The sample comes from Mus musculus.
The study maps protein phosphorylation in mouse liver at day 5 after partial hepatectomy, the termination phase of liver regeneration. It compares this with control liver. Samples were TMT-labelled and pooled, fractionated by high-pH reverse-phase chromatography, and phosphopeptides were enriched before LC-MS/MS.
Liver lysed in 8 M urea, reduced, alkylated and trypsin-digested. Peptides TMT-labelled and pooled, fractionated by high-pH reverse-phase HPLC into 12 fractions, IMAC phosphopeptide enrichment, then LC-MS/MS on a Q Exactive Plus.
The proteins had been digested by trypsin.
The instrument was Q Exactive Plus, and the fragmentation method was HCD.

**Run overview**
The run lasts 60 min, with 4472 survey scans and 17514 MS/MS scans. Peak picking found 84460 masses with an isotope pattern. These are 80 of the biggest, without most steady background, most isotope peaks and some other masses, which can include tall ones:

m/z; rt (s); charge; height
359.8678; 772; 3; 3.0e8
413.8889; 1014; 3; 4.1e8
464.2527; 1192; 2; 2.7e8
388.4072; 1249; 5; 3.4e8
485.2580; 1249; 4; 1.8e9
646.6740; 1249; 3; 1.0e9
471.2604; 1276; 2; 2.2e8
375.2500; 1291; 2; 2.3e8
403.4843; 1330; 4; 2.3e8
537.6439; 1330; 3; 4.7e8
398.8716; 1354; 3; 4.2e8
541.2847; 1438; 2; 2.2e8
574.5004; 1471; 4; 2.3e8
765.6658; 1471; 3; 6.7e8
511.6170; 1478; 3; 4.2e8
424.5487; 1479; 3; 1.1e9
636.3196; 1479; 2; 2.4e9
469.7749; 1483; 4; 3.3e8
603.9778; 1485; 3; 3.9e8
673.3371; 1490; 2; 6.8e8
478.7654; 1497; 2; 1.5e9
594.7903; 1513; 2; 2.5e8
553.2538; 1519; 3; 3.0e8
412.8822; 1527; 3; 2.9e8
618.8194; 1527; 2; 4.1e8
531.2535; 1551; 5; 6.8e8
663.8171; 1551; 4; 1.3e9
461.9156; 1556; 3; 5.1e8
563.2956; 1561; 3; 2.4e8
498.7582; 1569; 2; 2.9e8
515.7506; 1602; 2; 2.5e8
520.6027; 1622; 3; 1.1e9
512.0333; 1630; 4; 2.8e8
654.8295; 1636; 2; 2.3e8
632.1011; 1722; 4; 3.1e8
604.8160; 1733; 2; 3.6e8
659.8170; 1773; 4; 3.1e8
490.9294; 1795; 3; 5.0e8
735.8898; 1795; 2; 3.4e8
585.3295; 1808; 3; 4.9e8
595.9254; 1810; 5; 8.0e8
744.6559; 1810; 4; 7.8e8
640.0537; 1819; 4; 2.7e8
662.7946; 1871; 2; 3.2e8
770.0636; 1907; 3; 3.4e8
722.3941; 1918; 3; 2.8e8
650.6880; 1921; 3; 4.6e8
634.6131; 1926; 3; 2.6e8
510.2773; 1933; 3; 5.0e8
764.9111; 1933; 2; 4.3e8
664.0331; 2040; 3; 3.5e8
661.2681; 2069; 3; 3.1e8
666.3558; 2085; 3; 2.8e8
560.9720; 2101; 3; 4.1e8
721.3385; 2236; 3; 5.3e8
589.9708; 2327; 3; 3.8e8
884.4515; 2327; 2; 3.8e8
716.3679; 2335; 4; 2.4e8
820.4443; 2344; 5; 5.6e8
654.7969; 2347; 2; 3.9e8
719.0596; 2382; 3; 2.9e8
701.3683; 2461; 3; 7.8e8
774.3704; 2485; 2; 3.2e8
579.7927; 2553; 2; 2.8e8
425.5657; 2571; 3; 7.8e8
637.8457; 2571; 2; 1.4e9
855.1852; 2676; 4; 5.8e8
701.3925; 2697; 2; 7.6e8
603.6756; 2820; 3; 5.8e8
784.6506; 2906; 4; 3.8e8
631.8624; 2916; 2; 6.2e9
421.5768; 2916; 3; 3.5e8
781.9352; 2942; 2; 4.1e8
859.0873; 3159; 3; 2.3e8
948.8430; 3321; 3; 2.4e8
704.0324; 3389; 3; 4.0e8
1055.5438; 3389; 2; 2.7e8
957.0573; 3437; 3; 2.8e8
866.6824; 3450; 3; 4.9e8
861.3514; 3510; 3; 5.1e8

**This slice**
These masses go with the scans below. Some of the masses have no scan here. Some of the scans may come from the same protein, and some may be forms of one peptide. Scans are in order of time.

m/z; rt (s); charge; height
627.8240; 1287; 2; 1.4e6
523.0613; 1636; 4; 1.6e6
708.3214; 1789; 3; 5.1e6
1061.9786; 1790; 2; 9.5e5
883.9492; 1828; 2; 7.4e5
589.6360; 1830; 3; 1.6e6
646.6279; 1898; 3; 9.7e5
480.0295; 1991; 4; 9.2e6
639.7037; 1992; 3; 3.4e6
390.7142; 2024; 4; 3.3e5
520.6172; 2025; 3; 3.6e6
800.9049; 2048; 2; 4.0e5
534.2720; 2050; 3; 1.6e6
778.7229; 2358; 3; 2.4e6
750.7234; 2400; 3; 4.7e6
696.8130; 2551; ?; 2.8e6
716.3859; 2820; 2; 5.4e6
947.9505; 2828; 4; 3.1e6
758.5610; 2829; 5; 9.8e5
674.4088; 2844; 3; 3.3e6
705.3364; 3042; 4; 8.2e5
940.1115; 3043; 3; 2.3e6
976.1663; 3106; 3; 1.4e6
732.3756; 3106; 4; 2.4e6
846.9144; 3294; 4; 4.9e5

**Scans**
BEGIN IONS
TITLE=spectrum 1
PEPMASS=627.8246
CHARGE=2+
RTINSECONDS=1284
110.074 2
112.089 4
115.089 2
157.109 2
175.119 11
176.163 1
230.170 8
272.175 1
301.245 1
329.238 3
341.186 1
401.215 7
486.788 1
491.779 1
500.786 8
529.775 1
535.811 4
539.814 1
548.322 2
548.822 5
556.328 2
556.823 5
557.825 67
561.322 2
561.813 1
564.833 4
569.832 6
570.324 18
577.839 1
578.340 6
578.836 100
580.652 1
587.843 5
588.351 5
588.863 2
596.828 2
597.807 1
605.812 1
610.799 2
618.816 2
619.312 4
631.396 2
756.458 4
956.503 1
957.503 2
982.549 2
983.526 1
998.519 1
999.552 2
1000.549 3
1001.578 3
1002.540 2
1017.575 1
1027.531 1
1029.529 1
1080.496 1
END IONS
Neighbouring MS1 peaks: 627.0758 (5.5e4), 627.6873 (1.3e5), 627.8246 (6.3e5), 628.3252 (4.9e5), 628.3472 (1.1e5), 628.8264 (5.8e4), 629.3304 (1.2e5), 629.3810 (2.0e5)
Fragment annotation: no ion series assigned
Possible peptides: no confident match

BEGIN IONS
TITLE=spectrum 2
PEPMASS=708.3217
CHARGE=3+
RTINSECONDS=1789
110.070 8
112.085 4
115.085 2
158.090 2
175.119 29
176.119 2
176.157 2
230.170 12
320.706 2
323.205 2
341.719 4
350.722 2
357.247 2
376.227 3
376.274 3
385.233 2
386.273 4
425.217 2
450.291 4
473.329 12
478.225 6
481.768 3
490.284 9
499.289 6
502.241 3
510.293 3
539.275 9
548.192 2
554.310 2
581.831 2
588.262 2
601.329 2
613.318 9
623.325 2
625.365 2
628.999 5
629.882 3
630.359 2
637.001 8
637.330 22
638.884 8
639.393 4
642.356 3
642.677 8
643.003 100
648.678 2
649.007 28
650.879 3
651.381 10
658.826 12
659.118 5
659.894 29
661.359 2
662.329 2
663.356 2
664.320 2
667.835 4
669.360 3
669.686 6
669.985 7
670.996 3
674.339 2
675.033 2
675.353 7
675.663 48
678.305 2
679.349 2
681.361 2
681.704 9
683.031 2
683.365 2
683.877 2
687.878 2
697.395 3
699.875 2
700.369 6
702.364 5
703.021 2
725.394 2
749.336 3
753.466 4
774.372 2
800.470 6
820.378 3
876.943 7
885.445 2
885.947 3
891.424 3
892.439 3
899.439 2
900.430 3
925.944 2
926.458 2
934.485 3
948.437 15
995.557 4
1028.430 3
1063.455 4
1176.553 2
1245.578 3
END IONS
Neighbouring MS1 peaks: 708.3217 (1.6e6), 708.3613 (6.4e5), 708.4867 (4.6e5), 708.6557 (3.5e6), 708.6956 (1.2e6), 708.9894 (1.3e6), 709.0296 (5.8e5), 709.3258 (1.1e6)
Fragment annotation: 175.12 = y1 | 478.23 = y4 | 678.31 = y6 | 749.34 = y7 | 820.38 = y8 | 891.42 = y9 | 948.44 = y10 | 1063.46 = y11 | 1176.55 = y12 | 386.27 = b1 | 588.26 = b7++ | 158.09 = y1-NH3 | 1245.58 = y13-H3PO4 | 341.72 = b4-H3PO4++ | 425.22 = b5-H3PO4++ | 539.28 = b7-H3PO4++ | 674.34 = b11-H3PO4++ | 774.37 = b13-H3PO4++ | 675.66 = precursor-H3PO4+++ | 112.09 = R-NH3 immonium | 230.17 = tag ion
Possible peptides:
1) (+229.16)-RAS(+79.97)RS(+79.97)LDGAAAAESTDR	secure, 99%
From: Protein 4.1 (Epb41, P48193)

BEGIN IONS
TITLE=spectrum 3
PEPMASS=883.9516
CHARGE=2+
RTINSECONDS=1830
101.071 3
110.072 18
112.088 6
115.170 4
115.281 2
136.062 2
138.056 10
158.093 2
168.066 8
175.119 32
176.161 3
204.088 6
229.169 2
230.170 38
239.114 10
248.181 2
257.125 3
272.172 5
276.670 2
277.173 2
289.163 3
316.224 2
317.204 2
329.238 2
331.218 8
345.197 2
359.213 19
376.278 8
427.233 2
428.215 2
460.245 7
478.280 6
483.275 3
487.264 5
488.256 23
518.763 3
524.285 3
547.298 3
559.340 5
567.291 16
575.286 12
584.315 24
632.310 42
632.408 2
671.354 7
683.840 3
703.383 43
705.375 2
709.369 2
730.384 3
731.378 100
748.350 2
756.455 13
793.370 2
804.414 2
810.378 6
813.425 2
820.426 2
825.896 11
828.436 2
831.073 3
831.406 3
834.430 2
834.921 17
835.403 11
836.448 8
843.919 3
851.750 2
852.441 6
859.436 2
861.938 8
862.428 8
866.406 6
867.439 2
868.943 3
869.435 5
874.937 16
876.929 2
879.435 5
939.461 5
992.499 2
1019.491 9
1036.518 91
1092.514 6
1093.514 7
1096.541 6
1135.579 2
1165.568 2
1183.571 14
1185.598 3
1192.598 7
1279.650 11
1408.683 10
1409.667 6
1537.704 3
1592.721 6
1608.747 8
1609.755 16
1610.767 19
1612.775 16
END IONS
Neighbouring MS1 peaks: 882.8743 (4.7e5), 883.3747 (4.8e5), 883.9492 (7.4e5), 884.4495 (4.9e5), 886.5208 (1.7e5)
Fragment annotation: 175.12 = y1 | 289.16 = y2 | 487.26 = y4 | 584.32 = y5 | 671.35 = y6 | 939.46 = y9 | 1036.52 = y10 | 518.76 = y10++ | 1135.58 = y11 | 1192.60 = y12 | 1279.65 = y13 | 1408.68 = y14 | 359.21 = b1 | 488.26 = b2 | 575.29 = b3 | 632.31 = b4 | 731.38 = b5 | 828.44 = b6 | 1096.54 = b9 | 1183.57 = b10 | 158.09 = y1-NH3 | 567.29 = y5-NH3 | 1019.49 = y10-NH3 | 867.44 = b7-H2O | 1165.57 = b10-H2O | 331.22 = a1 | 547.30 = a3 | 703.38 = a5 | 874.94 = precursor-H2O++ | 112.09 = R-NH3 immonium | 230.17 = tag ion
Possible peptides:
1) (+229.16)-EESGVPGPNSPPTNR	secure, 99%
From: Equilibrative nucleoside transporter 1 (Slc29a1, Q9JIM1)

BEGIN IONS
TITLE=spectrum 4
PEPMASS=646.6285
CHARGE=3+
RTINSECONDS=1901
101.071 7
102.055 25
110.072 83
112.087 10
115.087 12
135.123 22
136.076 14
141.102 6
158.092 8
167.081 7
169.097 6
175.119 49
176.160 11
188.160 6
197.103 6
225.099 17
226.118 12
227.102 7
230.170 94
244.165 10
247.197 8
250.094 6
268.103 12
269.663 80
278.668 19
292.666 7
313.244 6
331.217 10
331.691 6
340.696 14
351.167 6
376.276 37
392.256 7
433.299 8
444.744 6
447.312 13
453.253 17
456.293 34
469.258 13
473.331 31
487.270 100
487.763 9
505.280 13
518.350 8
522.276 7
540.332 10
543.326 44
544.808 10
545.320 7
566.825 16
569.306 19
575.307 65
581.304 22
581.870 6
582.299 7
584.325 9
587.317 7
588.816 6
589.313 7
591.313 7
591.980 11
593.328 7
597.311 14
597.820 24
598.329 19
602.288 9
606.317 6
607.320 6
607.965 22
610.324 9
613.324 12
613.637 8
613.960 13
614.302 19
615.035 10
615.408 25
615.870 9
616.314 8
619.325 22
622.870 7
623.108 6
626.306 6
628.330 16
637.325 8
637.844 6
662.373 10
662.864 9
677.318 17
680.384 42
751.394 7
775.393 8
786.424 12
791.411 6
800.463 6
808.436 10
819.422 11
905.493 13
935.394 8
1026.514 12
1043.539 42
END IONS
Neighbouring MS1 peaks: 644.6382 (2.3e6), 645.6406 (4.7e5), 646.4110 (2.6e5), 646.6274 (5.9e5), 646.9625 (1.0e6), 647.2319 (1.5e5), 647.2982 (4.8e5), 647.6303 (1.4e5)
Fragment annotation: 175.12 = y1 | 456.29 = y4 | 543.33 = y5 | 680.38 = y6 | 340.70 = y6++ | 808.44 = y7 | 905.49 = y8 | 453.25 = y8++ | 677.32 = y12++ | 331.22 = b1 | 158.09 = y1-NH3 | 662.37 = y6-H2O | 331.69 = y6-H2O++ | 791.41 = y7-NH3 | 444.74 = y8-NH3++ | 487.76 = y9-H3PO4++ | 628.33 = y12-H3PO4++ | 487.27 = b3-H3PO4 | 584.33 = b4-H3PO4 | 101.07 = Q immonium | 110.07 = H immonium | 112.09 = R-NH3 immonium | 230.17 = tag ion
Possible peptides:
1) (+229.16)-TSS(+79.97)PPSS(+79.97)PQHSPALR	probable, 85%
2) (+229.16)-TS(+79.97)SPPSS(+79.97)PQHSPALR	outside chance, 10%
The doubt is over which residue is modified.
From: PR domain zinc finger protein 2 (Prdm2, A2A7B5)

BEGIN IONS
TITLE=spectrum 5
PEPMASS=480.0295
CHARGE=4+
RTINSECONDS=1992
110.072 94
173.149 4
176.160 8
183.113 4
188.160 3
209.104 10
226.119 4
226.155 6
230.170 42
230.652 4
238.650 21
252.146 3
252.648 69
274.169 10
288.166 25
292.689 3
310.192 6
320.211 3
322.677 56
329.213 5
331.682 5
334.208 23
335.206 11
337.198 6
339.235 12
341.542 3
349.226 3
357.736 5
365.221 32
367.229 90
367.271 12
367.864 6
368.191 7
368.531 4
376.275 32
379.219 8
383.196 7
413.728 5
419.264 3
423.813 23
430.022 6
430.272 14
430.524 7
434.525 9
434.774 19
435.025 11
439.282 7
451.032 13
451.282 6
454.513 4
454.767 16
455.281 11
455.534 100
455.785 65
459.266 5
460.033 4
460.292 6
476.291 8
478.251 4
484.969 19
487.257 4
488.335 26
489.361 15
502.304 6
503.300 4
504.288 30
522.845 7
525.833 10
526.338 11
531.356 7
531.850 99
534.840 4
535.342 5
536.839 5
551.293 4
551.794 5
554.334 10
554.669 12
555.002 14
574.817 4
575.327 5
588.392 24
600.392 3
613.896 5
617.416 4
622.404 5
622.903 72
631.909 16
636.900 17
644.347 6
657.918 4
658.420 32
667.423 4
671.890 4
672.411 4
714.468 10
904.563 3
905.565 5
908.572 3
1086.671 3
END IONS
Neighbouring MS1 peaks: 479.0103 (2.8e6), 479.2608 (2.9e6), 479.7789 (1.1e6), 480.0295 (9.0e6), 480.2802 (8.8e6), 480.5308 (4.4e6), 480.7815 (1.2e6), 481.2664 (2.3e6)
Fragment annotation: 376.28 = y1 | 367.27 = y2++ | 423.81 = y3++ | 488.34 = y4++ | 531.85 = y5++ | 588.39 = y6++ | 671.89 = y7++ | 367.23 = b1 | 504.29 = b2 | 252.65 = b2++ | 575.33 = b3 | 288.17 = b3++ | 522.85 = y5-H2O++ | 622.90 = y7-H3PO4++ | 658.42 = y8-H3PO4++ | 644.35 = b4-H3PO4 | 322.68 = b4-H3PO4++ | 379.22 = b5-H3PO4++ | 487.26 = b7-H3PO4++ | 339.24 = a1 | 476.29 = a2 | 455.53 = precursor-H3PO4++++ | 209.10 = int(HA) | 600.39 = int(ELK(+229.16)) | 110.07 = H immonium | 230.17 = tag ion | 455.79 = precursor-H3PO4++++ isotope
Possible peptides:
1) (+229.16)-HHAS(+79.97)ISELK(+229.16)K(+229.16)	secure, 98%
From: Protein 4.1 (Epb41, P48193)

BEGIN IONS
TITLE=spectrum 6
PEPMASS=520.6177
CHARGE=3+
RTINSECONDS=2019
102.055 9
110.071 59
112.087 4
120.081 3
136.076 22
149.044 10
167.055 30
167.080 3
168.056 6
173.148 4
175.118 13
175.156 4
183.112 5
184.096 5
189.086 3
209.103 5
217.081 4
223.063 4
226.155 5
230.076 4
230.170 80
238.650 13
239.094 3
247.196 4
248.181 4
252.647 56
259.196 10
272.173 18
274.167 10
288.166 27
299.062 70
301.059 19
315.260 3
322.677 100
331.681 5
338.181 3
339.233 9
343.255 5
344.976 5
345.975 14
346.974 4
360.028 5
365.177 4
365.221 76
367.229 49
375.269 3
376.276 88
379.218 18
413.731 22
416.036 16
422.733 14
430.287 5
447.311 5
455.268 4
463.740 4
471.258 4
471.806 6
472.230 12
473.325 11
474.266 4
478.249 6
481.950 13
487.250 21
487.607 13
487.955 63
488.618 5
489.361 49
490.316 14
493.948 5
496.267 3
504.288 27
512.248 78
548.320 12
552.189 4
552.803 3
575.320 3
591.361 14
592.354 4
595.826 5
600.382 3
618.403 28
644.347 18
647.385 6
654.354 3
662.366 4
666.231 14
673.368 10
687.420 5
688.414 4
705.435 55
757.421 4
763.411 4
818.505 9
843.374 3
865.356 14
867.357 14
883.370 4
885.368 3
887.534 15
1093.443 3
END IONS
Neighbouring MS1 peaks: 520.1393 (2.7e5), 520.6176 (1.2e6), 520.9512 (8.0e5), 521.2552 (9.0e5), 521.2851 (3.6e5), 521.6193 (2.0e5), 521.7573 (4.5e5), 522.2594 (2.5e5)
Relative to scan 5, the neutral mass is about 357.26 Da lighter. Shared peaks include that scan's b1, b2, b2++, b3, b3++ and y1.
Fragment annotation: 376.28 = y1 | 489.36 = y2 | 618.40 = y3 | 705.44 = y4 | 367.23 = b1 | 504.29 = b2 | 252.65 = b2++ | 575.32 = b3 | 288.17 = b3++ | 687.42 = y4-H2O | 688.41 = y4-NH3 | 887.53 = y6-H3PO4 | 548.32 = y8-H3PO4++ | 644.35 = b4-H3PO4 | 322.68 = b4-H3PO4++ | 379.22 = b5-H3PO4++ | 422.73 = b6-H3PO4++ | 487.25 = b7-H3PO4++ | 339.23 = a1 | 487.96 = precursor-H3PO4+++ | 189.09 = int(SE-CO) | 209.10 = int(HA) | 217.08 = int(SE) | 102.06 = E immonium | 110.07 = H immonium | 230.17 = tag ion
Possible peptides:
1) (+229.16)-HHAS(+79.97)ISELK(+229.16)	secure, 99%
From: Protein 4.1 (Epb41, P48193)

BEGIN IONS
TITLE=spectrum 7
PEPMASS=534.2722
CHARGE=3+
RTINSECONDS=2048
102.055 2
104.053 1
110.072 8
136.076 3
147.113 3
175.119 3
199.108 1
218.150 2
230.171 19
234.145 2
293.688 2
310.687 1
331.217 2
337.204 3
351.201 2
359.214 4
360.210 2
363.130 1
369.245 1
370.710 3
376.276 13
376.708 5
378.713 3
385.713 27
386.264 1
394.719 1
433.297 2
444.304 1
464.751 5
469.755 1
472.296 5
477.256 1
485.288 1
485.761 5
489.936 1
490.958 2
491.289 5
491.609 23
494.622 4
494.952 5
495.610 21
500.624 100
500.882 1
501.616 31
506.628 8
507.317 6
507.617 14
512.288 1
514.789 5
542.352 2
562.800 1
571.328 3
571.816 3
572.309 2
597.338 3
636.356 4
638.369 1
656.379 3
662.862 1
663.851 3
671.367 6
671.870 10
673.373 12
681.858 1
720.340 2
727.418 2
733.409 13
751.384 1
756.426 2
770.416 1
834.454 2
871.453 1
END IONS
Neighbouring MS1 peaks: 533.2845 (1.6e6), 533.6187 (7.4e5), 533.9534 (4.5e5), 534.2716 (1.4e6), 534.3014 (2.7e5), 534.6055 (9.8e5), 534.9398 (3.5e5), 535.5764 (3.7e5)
Fragment annotation: 376.28 = y1 | 507.32 = y2 | 636.36 = y3 | 733.41 = y4 | 386.26 = b1 | 351.20 = b4++ | 597.34 = b3-NH3 | 770.42 = b5-H3PO4 | 385.71 = b5-H3PO4++ | 501.62 = precursor-H3PO4+++ | 102.06 = E immonium | 104.05 = M immonium | 230.17 = tag ion
Possible peptides:
1) (+229.16)-RPMSS(+79.97)PEMK(+229.16)	probable, 95%
From: Host cell factor 1 (Hcfc1, Q61191)

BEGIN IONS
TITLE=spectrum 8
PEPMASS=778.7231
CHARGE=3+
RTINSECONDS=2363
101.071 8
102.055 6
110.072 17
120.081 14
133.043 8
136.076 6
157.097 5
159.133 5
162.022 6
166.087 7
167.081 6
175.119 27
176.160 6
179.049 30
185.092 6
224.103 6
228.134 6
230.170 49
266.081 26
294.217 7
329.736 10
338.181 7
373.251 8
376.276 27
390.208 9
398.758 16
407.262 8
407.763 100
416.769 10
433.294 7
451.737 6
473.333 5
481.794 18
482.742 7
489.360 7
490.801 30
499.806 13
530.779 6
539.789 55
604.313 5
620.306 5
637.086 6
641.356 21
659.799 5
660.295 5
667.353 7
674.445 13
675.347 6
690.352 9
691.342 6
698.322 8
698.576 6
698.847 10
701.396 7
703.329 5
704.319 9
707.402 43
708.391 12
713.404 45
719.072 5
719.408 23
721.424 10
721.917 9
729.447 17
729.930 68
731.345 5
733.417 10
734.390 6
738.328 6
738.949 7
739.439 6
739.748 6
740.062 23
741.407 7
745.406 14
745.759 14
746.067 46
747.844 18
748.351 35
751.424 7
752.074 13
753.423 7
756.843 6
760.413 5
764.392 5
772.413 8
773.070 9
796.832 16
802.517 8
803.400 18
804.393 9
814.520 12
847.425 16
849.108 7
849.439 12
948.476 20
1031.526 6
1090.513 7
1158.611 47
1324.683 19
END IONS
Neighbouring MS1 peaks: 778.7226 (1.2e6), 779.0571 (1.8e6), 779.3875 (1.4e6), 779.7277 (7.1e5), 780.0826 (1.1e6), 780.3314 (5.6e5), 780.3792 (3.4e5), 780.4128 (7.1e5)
Fragment annotation: 175.12 = y1 | 390.21 = y3 | 691.34 = y6 | 748.35 = y7 | 847.43 = y8 | 948.48 = y9 | 1158.61 = y11 | 294.22 = b1++ | 329.74 = b2++ | 373.25 = b3++ | 1324.68 = y13-H3PO4 | 814.52 = b4-H3PO4 | 407.76 = b4-H3PO4++ | 539.79 = b6-H3PO4++ | 1031.53 = b16-H3PO4++ | 746.07 = precursor-H3PO4+++ | 101.07 = Q immonium | 102.06 = E immonium | 230.17 = tag ion
Possible peptides:
1) (+229.16)-K(+229.16)ASS(+79.97)PS(+79.97)PLTVGTAESQR	secure, 98%
From: mRNA-decapping enzyme 1A (Dcp1a, Q91YD3)

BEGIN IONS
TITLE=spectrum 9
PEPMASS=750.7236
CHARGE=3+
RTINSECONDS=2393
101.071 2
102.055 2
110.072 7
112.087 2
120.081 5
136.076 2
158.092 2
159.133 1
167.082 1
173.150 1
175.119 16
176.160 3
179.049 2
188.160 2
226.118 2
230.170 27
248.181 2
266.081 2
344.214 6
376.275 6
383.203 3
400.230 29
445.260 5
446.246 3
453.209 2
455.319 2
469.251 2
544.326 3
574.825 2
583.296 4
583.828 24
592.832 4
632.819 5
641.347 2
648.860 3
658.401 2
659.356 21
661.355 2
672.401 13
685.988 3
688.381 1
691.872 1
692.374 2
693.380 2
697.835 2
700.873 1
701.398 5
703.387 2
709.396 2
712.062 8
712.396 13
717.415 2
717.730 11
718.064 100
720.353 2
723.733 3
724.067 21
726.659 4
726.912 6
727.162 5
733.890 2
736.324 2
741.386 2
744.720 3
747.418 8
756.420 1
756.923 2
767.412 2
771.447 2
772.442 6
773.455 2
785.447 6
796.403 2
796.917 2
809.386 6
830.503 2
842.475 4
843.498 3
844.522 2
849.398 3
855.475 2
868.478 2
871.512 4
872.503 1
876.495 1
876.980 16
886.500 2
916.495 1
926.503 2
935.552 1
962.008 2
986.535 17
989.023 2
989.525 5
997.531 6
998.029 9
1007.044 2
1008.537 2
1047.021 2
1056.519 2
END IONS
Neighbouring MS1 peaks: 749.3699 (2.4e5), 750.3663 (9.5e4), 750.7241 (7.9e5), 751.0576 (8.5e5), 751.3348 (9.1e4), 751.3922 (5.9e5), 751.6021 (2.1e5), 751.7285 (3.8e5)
Fragment annotation: 175.12 = y1 | 400.23 = y3 | 632.82 = y8++ | 796.40 = y11++ | 344.21 = b1 | 445.26 = b2 | 544.33 = b3 | 659.36 = b4 | 772.44 = b5 | 871.51 = b6 | 986.54 = b7 | 672.40 = b8++ | 785.45 = b10++ | 842.48 = b11++ | 158.09 = y1-NH3 | 383.20 = y3-NH3 | 469.25 = y4-H3PO4 | 583.30 = y5-H3PO4 | 809.39 = y7-H3PO4 | 583.83 = y8-H3PO4++ | 747.42 = y11-H3PO4++ | 641.35 = b4-H2O | 876.98 = b12-H3PO4++ | 989.53 = b14-H3PO4++ | 718.06 = precursor-H3PO4+++ | 744.72 = precursor-H2O+++ | 226.12 = int(PQ) | 455.32 = int(K(+229.16)P) | 101.07 = Q immonium | 102.06 = E immonium | 112.09 = R-NH3 immonium | 230.17 = tag ion
Possible peptides:
1) (+229.16)-NTVDIVDK(+229.16)PENS(+79.97)PQR	secure, 99%
From: PHD finger protein 3 (Phf3, B2RQG2)

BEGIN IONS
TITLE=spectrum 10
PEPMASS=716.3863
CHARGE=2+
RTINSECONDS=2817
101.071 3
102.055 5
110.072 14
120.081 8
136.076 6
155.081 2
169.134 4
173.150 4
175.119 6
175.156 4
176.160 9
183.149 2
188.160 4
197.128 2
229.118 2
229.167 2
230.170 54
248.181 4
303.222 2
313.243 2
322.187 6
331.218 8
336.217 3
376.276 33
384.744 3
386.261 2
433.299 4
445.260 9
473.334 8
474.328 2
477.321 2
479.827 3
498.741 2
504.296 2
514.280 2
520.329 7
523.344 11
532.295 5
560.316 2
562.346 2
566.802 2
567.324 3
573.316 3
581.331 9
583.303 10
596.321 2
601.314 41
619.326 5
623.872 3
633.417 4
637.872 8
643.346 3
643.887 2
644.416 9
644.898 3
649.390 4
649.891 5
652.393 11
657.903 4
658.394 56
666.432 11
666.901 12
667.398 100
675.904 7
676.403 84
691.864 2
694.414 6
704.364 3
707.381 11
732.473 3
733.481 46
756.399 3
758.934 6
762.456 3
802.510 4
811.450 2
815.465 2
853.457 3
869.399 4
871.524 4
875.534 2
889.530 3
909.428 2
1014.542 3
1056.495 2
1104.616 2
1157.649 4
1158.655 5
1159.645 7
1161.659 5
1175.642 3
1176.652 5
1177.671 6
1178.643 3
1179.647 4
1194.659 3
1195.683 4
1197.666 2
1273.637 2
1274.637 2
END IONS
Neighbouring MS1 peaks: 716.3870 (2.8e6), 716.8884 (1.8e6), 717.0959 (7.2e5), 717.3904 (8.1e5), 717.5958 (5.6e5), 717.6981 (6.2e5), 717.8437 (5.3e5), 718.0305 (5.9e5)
Fragment annotation: 376.28 = y1 | 523.34 = y2 | 733.48 = y4 | 331.22 = b1 | 445.26 = b2 | 532.30 = b3 | 909.43 = b6 | 1056.50 = b7 | 802.51 = y5-H3PO4 | 889.53 = y6-H3PO4 | 514.28 = b3-H2O | 601.31 = b4-H3PO4 | 811.45 = b6-H3PO4 | 303.22 = a1 | 504.30 = a3 | 667.40 = precursor-H3PO4++ | 707.38 = precursor-H2O++ | 120.08 = F immonium | 230.17 = tag ion
Possible peptides:
1) (+229.16)-TNSS(+79.97)PLFK(+229.16)	secure, 99%
From: PHD finger protein 3 (Phf3, B2RQG2)

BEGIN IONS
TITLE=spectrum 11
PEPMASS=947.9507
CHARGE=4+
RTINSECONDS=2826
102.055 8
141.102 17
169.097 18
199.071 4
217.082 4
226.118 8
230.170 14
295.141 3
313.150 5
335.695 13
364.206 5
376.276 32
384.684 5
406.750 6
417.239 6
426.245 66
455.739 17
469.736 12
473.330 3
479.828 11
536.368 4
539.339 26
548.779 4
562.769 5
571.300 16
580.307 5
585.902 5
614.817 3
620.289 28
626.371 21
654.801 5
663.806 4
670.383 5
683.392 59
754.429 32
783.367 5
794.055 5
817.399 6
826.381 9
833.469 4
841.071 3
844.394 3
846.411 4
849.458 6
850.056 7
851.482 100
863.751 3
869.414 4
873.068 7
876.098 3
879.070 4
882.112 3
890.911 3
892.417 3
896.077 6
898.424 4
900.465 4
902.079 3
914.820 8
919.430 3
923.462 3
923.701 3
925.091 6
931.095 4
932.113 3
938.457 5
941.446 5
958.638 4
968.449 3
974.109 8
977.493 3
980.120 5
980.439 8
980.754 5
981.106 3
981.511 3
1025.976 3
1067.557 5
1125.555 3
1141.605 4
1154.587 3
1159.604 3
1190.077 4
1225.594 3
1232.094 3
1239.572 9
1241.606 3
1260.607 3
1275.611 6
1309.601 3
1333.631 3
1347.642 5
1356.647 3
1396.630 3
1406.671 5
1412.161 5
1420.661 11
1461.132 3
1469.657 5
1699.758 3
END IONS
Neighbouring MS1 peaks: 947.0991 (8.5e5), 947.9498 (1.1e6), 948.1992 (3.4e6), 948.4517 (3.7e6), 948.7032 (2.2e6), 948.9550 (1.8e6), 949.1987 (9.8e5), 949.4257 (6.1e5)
Fragment annotation: 376.28 = y1 | 539.34 = y2 | 626.37 = y3 | 683.39 = y4 | 754.43 = y5 | 851.48 = y6 | 426.25 = y6++ | 1067.56 = y8 | 1154.59 = y9 | 1232.09 = y21++ | 1275.61 = y22++ | 384.68 = b4++ | 938.46 = b6 | 469.74 = b6++ | 1239.57 = b8 | 620.29 = b8++ | 663.81 = b9++ | 890.91 = b13++ | 1025.98 = b15++ | 783.37 = b18+++ | 826.38 = b19+++ | 850.06 = b20+++ | 879.07 = b21+++ | 1469.66 = b24++ | 833.47 = y6-H2O | 417.24 = y6-H2O++ | 670.38 = b4-H3PO4 | 335.70 = b4-H3PO4++ | 364.21 = b5-H3PO4++ | 1141.61 = b8-H3PO4 | 571.30 = b8-H3PO4++ | 614.82 = b9-H3PO4++ | 654.80 = b9-H2O++ | 1125.56 = b18-H3PO4++ | 1190.08 = b19-H3PO4++ | 1225.59 = b20-H3PO4++ | 1396.63 = b23-NH3++ | 1420.66 = b24-H3PO4++ | 1461.13 = b24-NH3++ | 923.46 = precursor-H3PO4++++ | 141.10 = int(PA-CO) | 169.10 = int(PA) | 199.07 = int(SE-H2O) | 217.08 = int(SE) | 226.12 = int(PAG) | 313.15 = int(PAGS) | 102.06 = E immonium | 230.17 = tag ion
Possible peptides:
1) (+229.16)-TRNS(+79.97)GIWDSPELDRNPAEEASSSEPAGSYK(+229.16)	favoured, 65%
2) (+229.16)-T(+79.97)RNSGIWDSPELDRNPAEEASSSEPAGSYK(+229.16)	outside chance, 30%
The doubt is over which residue is modified.
From: Rho guanine nucleotide exchange factor 11 (Arhgef11, Q68FM7)

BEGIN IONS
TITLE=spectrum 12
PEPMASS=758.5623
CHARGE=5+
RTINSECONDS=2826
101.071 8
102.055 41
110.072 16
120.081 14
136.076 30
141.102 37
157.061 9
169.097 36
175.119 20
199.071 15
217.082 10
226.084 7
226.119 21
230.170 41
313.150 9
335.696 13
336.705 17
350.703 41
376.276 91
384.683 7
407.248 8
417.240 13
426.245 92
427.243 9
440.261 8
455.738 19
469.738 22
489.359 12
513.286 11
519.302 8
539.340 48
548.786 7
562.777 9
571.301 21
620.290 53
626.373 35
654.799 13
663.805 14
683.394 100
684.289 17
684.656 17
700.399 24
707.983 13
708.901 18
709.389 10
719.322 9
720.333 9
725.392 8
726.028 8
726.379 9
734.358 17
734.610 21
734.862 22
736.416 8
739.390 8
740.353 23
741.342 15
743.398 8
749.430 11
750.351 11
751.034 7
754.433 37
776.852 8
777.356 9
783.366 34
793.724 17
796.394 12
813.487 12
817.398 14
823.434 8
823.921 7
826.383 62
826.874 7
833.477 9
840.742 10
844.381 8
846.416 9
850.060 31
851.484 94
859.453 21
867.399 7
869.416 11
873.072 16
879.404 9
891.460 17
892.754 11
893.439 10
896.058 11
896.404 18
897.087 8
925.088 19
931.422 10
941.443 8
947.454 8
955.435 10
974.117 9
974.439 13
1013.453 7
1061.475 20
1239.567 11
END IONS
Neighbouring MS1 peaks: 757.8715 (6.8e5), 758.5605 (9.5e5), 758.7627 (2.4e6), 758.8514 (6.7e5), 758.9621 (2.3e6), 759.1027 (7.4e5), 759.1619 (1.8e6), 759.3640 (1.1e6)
Fragment annotation: 376.28 = y1 | 539.34 = y2 | 626.37 = y3 | 683.39 = y4 | 754.43 = y5 | 851.48 = y6 | 426.25 = y6++ | 384.68 = b4++ | 469.74 = b6++ | 562.78 = b7++ | 1239.57 = b8 | 620.29 = b8++ | 663.81 = b9++ | 776.85 = b11++ | 740.35 = b17+++ | 783.37 = b18+++ | 826.38 = b19+++ | 850.06 = b20+++ | 736.42 = y5-H2O | 833.48 = y6-H2O | 417.24 = y6-H2O++ | 777.36 = y13-NH3++ | 750.35 = b4-H2O | 335.70 = b4-H3PO4++ | 571.30 = b8-H3PO4++ | 654.80 = b9-H2O++ | 141.10 = int(PA-CO) | 169.10 = int(PA) | 199.07 = int(SE-H2O) | 217.08 = int(SE) | 226.12 = int(PAG) | 313.15 = int(PAGS) | 102.06 = E immonium | 136.08 = Y immonium | 230.17 = tag ion
Possible peptides:
1) (+229.16)-T(+79.97)RNSGIWDSPELDRNPAEEASSSEPAGSYK(+229.16)	favoured, 70%
2) (+229.16)-TRNS(+79.97)GIWDSPELDRNPAEEASSSEPAGSYK(+229.16)	outside chance, 25%
The doubt is over which residue is modified.
From: Rho guanine nucleotide exchange factor 11 (Arhgef11, Q68FM7)

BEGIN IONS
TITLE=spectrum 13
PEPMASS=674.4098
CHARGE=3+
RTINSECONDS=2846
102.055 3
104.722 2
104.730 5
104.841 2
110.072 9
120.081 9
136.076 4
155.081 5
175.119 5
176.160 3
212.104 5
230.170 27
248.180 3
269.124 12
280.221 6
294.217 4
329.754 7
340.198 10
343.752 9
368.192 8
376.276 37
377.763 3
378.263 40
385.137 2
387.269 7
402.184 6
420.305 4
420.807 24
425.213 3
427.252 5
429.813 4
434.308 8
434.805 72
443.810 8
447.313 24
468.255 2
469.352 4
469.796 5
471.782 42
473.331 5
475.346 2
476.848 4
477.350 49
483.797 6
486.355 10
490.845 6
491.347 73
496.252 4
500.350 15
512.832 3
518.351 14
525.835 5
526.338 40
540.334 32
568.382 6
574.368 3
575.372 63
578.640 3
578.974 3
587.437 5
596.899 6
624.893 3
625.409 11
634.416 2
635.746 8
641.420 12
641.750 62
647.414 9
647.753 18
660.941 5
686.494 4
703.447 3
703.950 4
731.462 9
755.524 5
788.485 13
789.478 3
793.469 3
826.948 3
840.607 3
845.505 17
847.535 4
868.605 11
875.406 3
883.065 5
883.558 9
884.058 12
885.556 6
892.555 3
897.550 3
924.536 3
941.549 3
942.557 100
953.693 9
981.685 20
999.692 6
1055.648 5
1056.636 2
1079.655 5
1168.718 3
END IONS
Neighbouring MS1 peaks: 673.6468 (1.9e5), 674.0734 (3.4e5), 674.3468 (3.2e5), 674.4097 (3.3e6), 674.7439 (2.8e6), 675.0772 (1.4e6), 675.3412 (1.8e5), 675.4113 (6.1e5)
Fragment annotation: 376.28 = y1 | 447.31 = y2 | 518.35 = y3 | 575.37 = y4 | 731.46 = y6 | 788.49 = y7 | 845.51 = y8 | 942.56 = y9 | 471.78 = y9++ | 1055.65 = y10 | 1168.72 = y11 | 294.22 = b1++ | 686.49 = b2 | 343.75 = b2++ | 427.25 = b3++ | 483.80 = b4++ | 1079.66 = b5 | 540.33 = b5++ | 755.52 = b3-H3PO4 | 378.26 = b3-H3PO4++ | 868.61 = b4-H3PO4 | 434.81 = b4-H3PO4++ | 981.69 = b5-H3PO4 | 491.35 = b5-H3PO4++ | 568.38 = b7-H3PO4++ | 596.90 = b8-H3PO4++ | 625.41 = b9-H3PO4++ | 703.45 = b11-H3PO4++ | 641.75 = precursor-H3PO4+++ | 155.08 = int(PG) | 212.10 = int(PGG) | 269.12 = int(PGGG) | 368.19 = int(PGGGV) | 425.21 = int(PGGGVG) | 230.17 = tag ion | 703.95 = b11-H3PO4++ isotope
Possible peptides:
1) (+229.16)-K(+229.16)VS(+79.97)LLPGGGVGAAK(+229.16)	secure, 99%
From: Rho guanine nucleotide exchange factor 11 (Arhgef11, Q68FM7)

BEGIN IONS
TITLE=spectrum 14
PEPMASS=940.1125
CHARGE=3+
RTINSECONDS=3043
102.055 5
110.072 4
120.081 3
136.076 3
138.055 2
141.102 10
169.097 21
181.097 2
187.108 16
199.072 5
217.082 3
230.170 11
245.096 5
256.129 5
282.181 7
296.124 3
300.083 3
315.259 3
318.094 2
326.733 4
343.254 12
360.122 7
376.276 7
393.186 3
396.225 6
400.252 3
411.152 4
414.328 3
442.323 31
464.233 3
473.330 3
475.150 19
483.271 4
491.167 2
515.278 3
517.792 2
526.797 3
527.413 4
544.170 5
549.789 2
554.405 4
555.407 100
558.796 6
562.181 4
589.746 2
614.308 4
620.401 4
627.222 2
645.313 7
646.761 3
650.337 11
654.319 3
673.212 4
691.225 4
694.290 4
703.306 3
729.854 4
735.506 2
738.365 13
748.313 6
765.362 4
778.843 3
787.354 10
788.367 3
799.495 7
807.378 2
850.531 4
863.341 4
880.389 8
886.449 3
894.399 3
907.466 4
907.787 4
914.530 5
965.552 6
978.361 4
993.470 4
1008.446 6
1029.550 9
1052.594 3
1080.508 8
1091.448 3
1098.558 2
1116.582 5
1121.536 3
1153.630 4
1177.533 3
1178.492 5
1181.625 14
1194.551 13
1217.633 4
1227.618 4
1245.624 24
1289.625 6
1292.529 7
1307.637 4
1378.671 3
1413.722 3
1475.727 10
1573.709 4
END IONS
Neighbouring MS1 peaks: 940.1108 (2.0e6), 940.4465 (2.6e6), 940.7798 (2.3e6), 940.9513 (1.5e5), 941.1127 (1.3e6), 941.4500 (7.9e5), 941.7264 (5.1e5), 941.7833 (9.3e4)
Fragment annotation: 187.11 = y2 | 491.17 = y4 | 748.31 = y6 | 863.34 = y7 | 978.36 = y8 | 1091.45 = y9 | 1178.49 = y10 | 589.75 = y10++ | 1292.53 = y11 | 646.76 = y11++ | 703.31 = y12++ | 1573.71 = y14 | 787.35 = y14++ | 343.25 = b1 | 442.32 = b2 | 555.41 = b3 | 799.50 = b5 | 914.53 = b6 | 1029.55 = b7 | 1116.58 = b8 | 1245.62 = b9 | 1413.72 = b11 | 169.10 = y2-H2O | 256.13 = y3-H3PO4 | 393.19 = y4-H3PO4 | 650.34 = y6-H3PO4 | 765.36 = y7-H3PO4 | 880.39 = y8-H3PO4 | 993.47 = y9-H3PO4 | 1080.51 = y10-H3PO4 | 1194.55 = y11-H3PO4 | 1307.64 = y12-H3PO4 | 654.32 = y12-H3PO4++ | 1378.67 = y13-H3PO4 | 1475.73 = y14-H3PO4 | 738.37 = y14-H3PO4++ | 778.84 = y14-NH3++ | 965.55 = b7-CH4SO | 1181.63 = b9-CH4SO | 1227.62 = b9-H2O | 315.26 = a1 | 414.33 = a2 | 527.41 = a3 | 1217.63 = a9 | 199.07 = int(SE-H2O) | 217.08 = int(SE) | 245.10 = int(PM(+15.99)) | 282.18 = int(PAL) | 300.08 = int(DDS-H2O) | 318.09 = int(DDS) | 360.12 = int(PM(+15.99)D) | 396.23 = int(PALN) | 475.15 = int(PM(+15.99)DD) | 562.18 = int(PM(+15.99)DDS) | 691.23 = int(PM(+15.99)DDSE) | 102.06 = E immonium | 110.07 = H immonium | 230.17 = tag ion
Possible peptides:
1) (+229.16)-LVLPM(+15.99)DDSEPALNSLDDTRHS(+79.97)PA	secure, 98%
From: Sodium/hydrogen exchanger 6 (Slc9a6, A1L3P4)

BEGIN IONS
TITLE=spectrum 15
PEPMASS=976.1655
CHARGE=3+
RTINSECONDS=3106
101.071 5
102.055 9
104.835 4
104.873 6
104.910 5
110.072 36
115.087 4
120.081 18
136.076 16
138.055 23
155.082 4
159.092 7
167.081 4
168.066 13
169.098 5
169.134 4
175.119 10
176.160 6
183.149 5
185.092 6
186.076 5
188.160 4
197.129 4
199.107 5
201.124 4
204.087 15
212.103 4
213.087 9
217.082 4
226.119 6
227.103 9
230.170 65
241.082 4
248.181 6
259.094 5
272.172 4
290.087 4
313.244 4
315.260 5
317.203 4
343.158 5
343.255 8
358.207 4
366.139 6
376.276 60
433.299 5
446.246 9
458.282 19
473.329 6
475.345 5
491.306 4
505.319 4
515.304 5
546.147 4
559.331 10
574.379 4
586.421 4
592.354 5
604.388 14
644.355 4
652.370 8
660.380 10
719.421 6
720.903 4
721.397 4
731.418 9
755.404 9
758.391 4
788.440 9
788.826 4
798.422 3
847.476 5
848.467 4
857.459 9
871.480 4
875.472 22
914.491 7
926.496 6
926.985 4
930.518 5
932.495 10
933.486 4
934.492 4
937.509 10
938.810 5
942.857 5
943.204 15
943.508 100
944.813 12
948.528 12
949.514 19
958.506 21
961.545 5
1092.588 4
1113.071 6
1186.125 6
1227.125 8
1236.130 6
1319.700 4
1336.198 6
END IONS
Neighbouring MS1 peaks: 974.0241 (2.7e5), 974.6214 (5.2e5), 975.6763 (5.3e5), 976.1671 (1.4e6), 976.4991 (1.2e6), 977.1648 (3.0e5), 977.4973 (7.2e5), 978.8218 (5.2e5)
Fragment annotation: 376.28 = y1 | 491.31 = y2 | 604.39 = y3 | 719.42 = y4 | 848.47 = y5 | 961.55 = y6 | 1092.59 = y7 | 1319.70 = y9 | 343.26 = b1 | 458.28 = b2 | 515.30 = b3 | 644.36 = b4 | 758.39 = b5 | 871.48 = b6 | 652.37 = b9++ | 720.90 = b10++ | 1186.13 = y18-H3PO4++ | 755.40 = b11-H3PO4++ | 934.49 = b14-H3PO4++ | 1113.07 = b17-H3PO4++ | 1227.13 = b19-H3PO4++ | 315.26 = a1 | 943.51 = precursor-H3PO4+++ | 102.06 = E immonium | 110.07 = H immonium | 136.08 = Y immonium | 230.17 = tag ion
Possible peptides:
1) (+229.16)-LDGENIYIRHS(+79.97)NLMLEDLDK(+229.16)	secure, 99%
From: Protein 4.1 (Epb41, P48193)

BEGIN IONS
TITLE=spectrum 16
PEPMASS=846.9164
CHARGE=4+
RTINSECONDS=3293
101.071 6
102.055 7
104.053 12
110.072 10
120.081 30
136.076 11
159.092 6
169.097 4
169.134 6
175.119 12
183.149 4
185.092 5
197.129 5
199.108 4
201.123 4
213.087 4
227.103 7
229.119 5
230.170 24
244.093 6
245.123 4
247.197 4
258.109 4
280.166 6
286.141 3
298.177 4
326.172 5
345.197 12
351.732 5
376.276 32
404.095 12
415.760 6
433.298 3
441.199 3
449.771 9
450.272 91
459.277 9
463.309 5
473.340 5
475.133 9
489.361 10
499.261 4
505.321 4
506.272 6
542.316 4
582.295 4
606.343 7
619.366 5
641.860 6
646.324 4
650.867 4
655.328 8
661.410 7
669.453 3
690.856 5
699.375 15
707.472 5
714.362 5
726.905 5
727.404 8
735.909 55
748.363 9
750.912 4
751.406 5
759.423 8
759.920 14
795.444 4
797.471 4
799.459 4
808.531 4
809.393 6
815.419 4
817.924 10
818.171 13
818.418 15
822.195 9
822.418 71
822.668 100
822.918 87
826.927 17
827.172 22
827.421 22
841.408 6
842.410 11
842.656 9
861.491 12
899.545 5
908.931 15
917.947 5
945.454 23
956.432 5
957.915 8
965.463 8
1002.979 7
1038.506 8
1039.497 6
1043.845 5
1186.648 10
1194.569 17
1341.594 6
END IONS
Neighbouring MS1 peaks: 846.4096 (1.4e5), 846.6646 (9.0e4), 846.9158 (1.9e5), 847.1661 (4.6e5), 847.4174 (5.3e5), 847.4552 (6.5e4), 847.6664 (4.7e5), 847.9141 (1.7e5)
Fragment annotation: 175.12 = y1 | 506.27 = y4 | 861.49 = y7 | 1186.65 = y10 | 735.91 = y12++ | 945.45 = y16++ | 1002.98 = y17++ | 1038.51 = y18++ | 345.20 = b1 | 351.73 = b2++ | 415.76 = b3++ | 459.28 = b4++ | 655.33 = b7++ | 690.86 = b8++ | 748.36 = b9++ | 957.92 = b13++ | 245.12 = y2-NH3 | 726.91 = y12-H2O++ | 727.40 = y12-NH3++ | 899.55 = b4-H2O | 450.27 = b4-H2O++ | 542.32 = b6-H3PO4++ | 582.30 = b6-H2O++ | 606.34 = b7-H3PO4++ | 646.32 = b7-H2O++ | 641.86 = b8-H3PO4++ | 699.38 = b9-H3PO4++ | 908.93 = b13-H3PO4++ | 822.42 = precursor-H3PO4++++ | 842.41 = precursor-H2O++++ | 842.66 = precursor-NH3++++ | 244.09 = int(AN(+0.98)G) | 326.17 = int(PID) | 101.07 = Q immonium | 102.06 = E immonium | 104.05 = M immonium | 230.17 = tag ion | 822.67 = precursor-H3PO4++++ isotope | 822.92 = precursor-H3PO4++++ 2nd isotope
Possible peptides:
1) (+229.16)-DK(+229.16)QSPS(+79.97)QAN(+0.98)GC(+57.02)SDQRPIDILEMLSR	probable, 90%
From: mRNA-decapping enzyme 1A (Dcp1a, Q91YD3)

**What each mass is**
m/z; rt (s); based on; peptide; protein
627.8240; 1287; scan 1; no label; -
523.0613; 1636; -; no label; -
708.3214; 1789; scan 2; (+229.16)-RAS(+79.97)RS(+79.97)LDGAAAAESTDR; Epb41
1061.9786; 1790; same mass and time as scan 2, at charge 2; (+229.16)-RAS(+79.97)RS(+79.97)LDGAAAAESTDR; Epb41
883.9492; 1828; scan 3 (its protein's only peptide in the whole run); (+229.16)-EESGVPGPNSPPTNR; Slc29a1 (rests on one peptide)
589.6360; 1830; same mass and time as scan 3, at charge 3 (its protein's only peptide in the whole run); (+229.16)-EESGVPGPNSPPTNR; Slc29a1 (rests on one peptide)
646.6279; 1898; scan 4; (+229.16)-TSS(+79.97)PPSS(+79.97)PQHSPALR (site uncertain); Prdm2
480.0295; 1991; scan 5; (+229.16)-HHAS(+79.97)ISELK(+229.16)K(+229.16); Epb41
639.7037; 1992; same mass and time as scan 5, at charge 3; (+229.16)-HHAS(+79.97)ISELK(+229.16)K(+229.16); Epb41
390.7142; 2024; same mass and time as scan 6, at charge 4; (+229.16)-HHAS(+79.97)ISELK(+229.16); Epb41
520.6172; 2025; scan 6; (+229.16)-HHAS(+79.97)ISELK(+229.16); Epb41
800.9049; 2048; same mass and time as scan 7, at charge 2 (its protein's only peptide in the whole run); (+229.16)-RPMSS(+79.97)PEMK(+229.16); Hcfc1 (rests on one peptide)
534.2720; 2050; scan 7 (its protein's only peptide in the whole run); (+229.16)-RPMSS(+79.97)PEMK(+229.16); Hcfc1 (rests on one peptide)
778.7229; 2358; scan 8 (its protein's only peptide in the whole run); (+229.16)-K(+229.16)ASS(+79.97)PS(+79.97)PLTVGTAESQR; Dcp1a (rests on one peptide)
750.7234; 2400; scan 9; (+229.16)-NTVDIVDK(+229.16)PENS(+79.97)PQR; Phf3
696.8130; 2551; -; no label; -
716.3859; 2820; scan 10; (+229.16)-TNSS(+79.97)PLFK(+229.16); Phf3
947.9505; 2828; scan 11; (+229.16)-TRNS(+79.97)GIWDSPELDRNPAEEASSSEPAGSYK(+229.16) (site uncertain); Arhgef11
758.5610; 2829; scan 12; (+229.16)-T(+79.97)RNSGIWDSPELDRNPAEEASSSEPAGSYK(+229.16) (site uncertain); Arhgef11
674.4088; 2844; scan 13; (+229.16)-K(+229.16)VS(+79.97)LLPGGGVGAAK(+229.16); Arhgef11
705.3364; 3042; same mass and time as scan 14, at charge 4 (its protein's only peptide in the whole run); (+229.16)-LVLPM(+15.99)DDSEPALNSLDDTRHS(+79.97)PA; Slc9a6 (rests on one peptide)
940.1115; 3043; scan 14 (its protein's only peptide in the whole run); (+229.16)-LVLPM(+15.99)DDSEPALNSLDDTRHS(+79.97)PA; Slc9a6 (rests on one peptide)
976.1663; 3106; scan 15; (+229.16)-LDGENIYIRHS(+79.97)NLMLEDLDK(+229.16); Epb41
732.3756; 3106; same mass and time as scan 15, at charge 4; (+229.16)-LDGENIYIRHS(+79.97)NLMLEDLDK(+229.16); Epb41
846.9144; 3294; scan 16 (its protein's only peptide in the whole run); (+229.16)-DK(+229.16)QSPS(+79.97)QAN(+0.98)GC(+57.02)SDQRPIDILEMLSR; Dcp1a (rests on one peptide)

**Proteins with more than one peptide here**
- Scans 2, 5, 6 and 15: 4 peptides of Protein 4.1 (Epb41, P48193). These scans cover residues 539-555, 648-667 and 675-684 of its 858 residues.
- Scans 8 and 16: 2 peptides of mRNA-decapping enzyme 1A (Dcp1a, Q91YD3). These scans cover residues 159-183 and 540-556 of its 602 residues.
- Scans 9 and 10: 2 peptides of PHD finger protein 3 (Phf3, B2RQG2). These scans cover residues 279-286 and 366-380 of its 2025 residues.
- Scans 11, 12 and 13: 2 peptides of Rho guanine nucleotide exchange factor 11 (Arhgef11, Q68FM7). These scans cover residues 1318-1347 and 1351-1364 of its 1552 residues.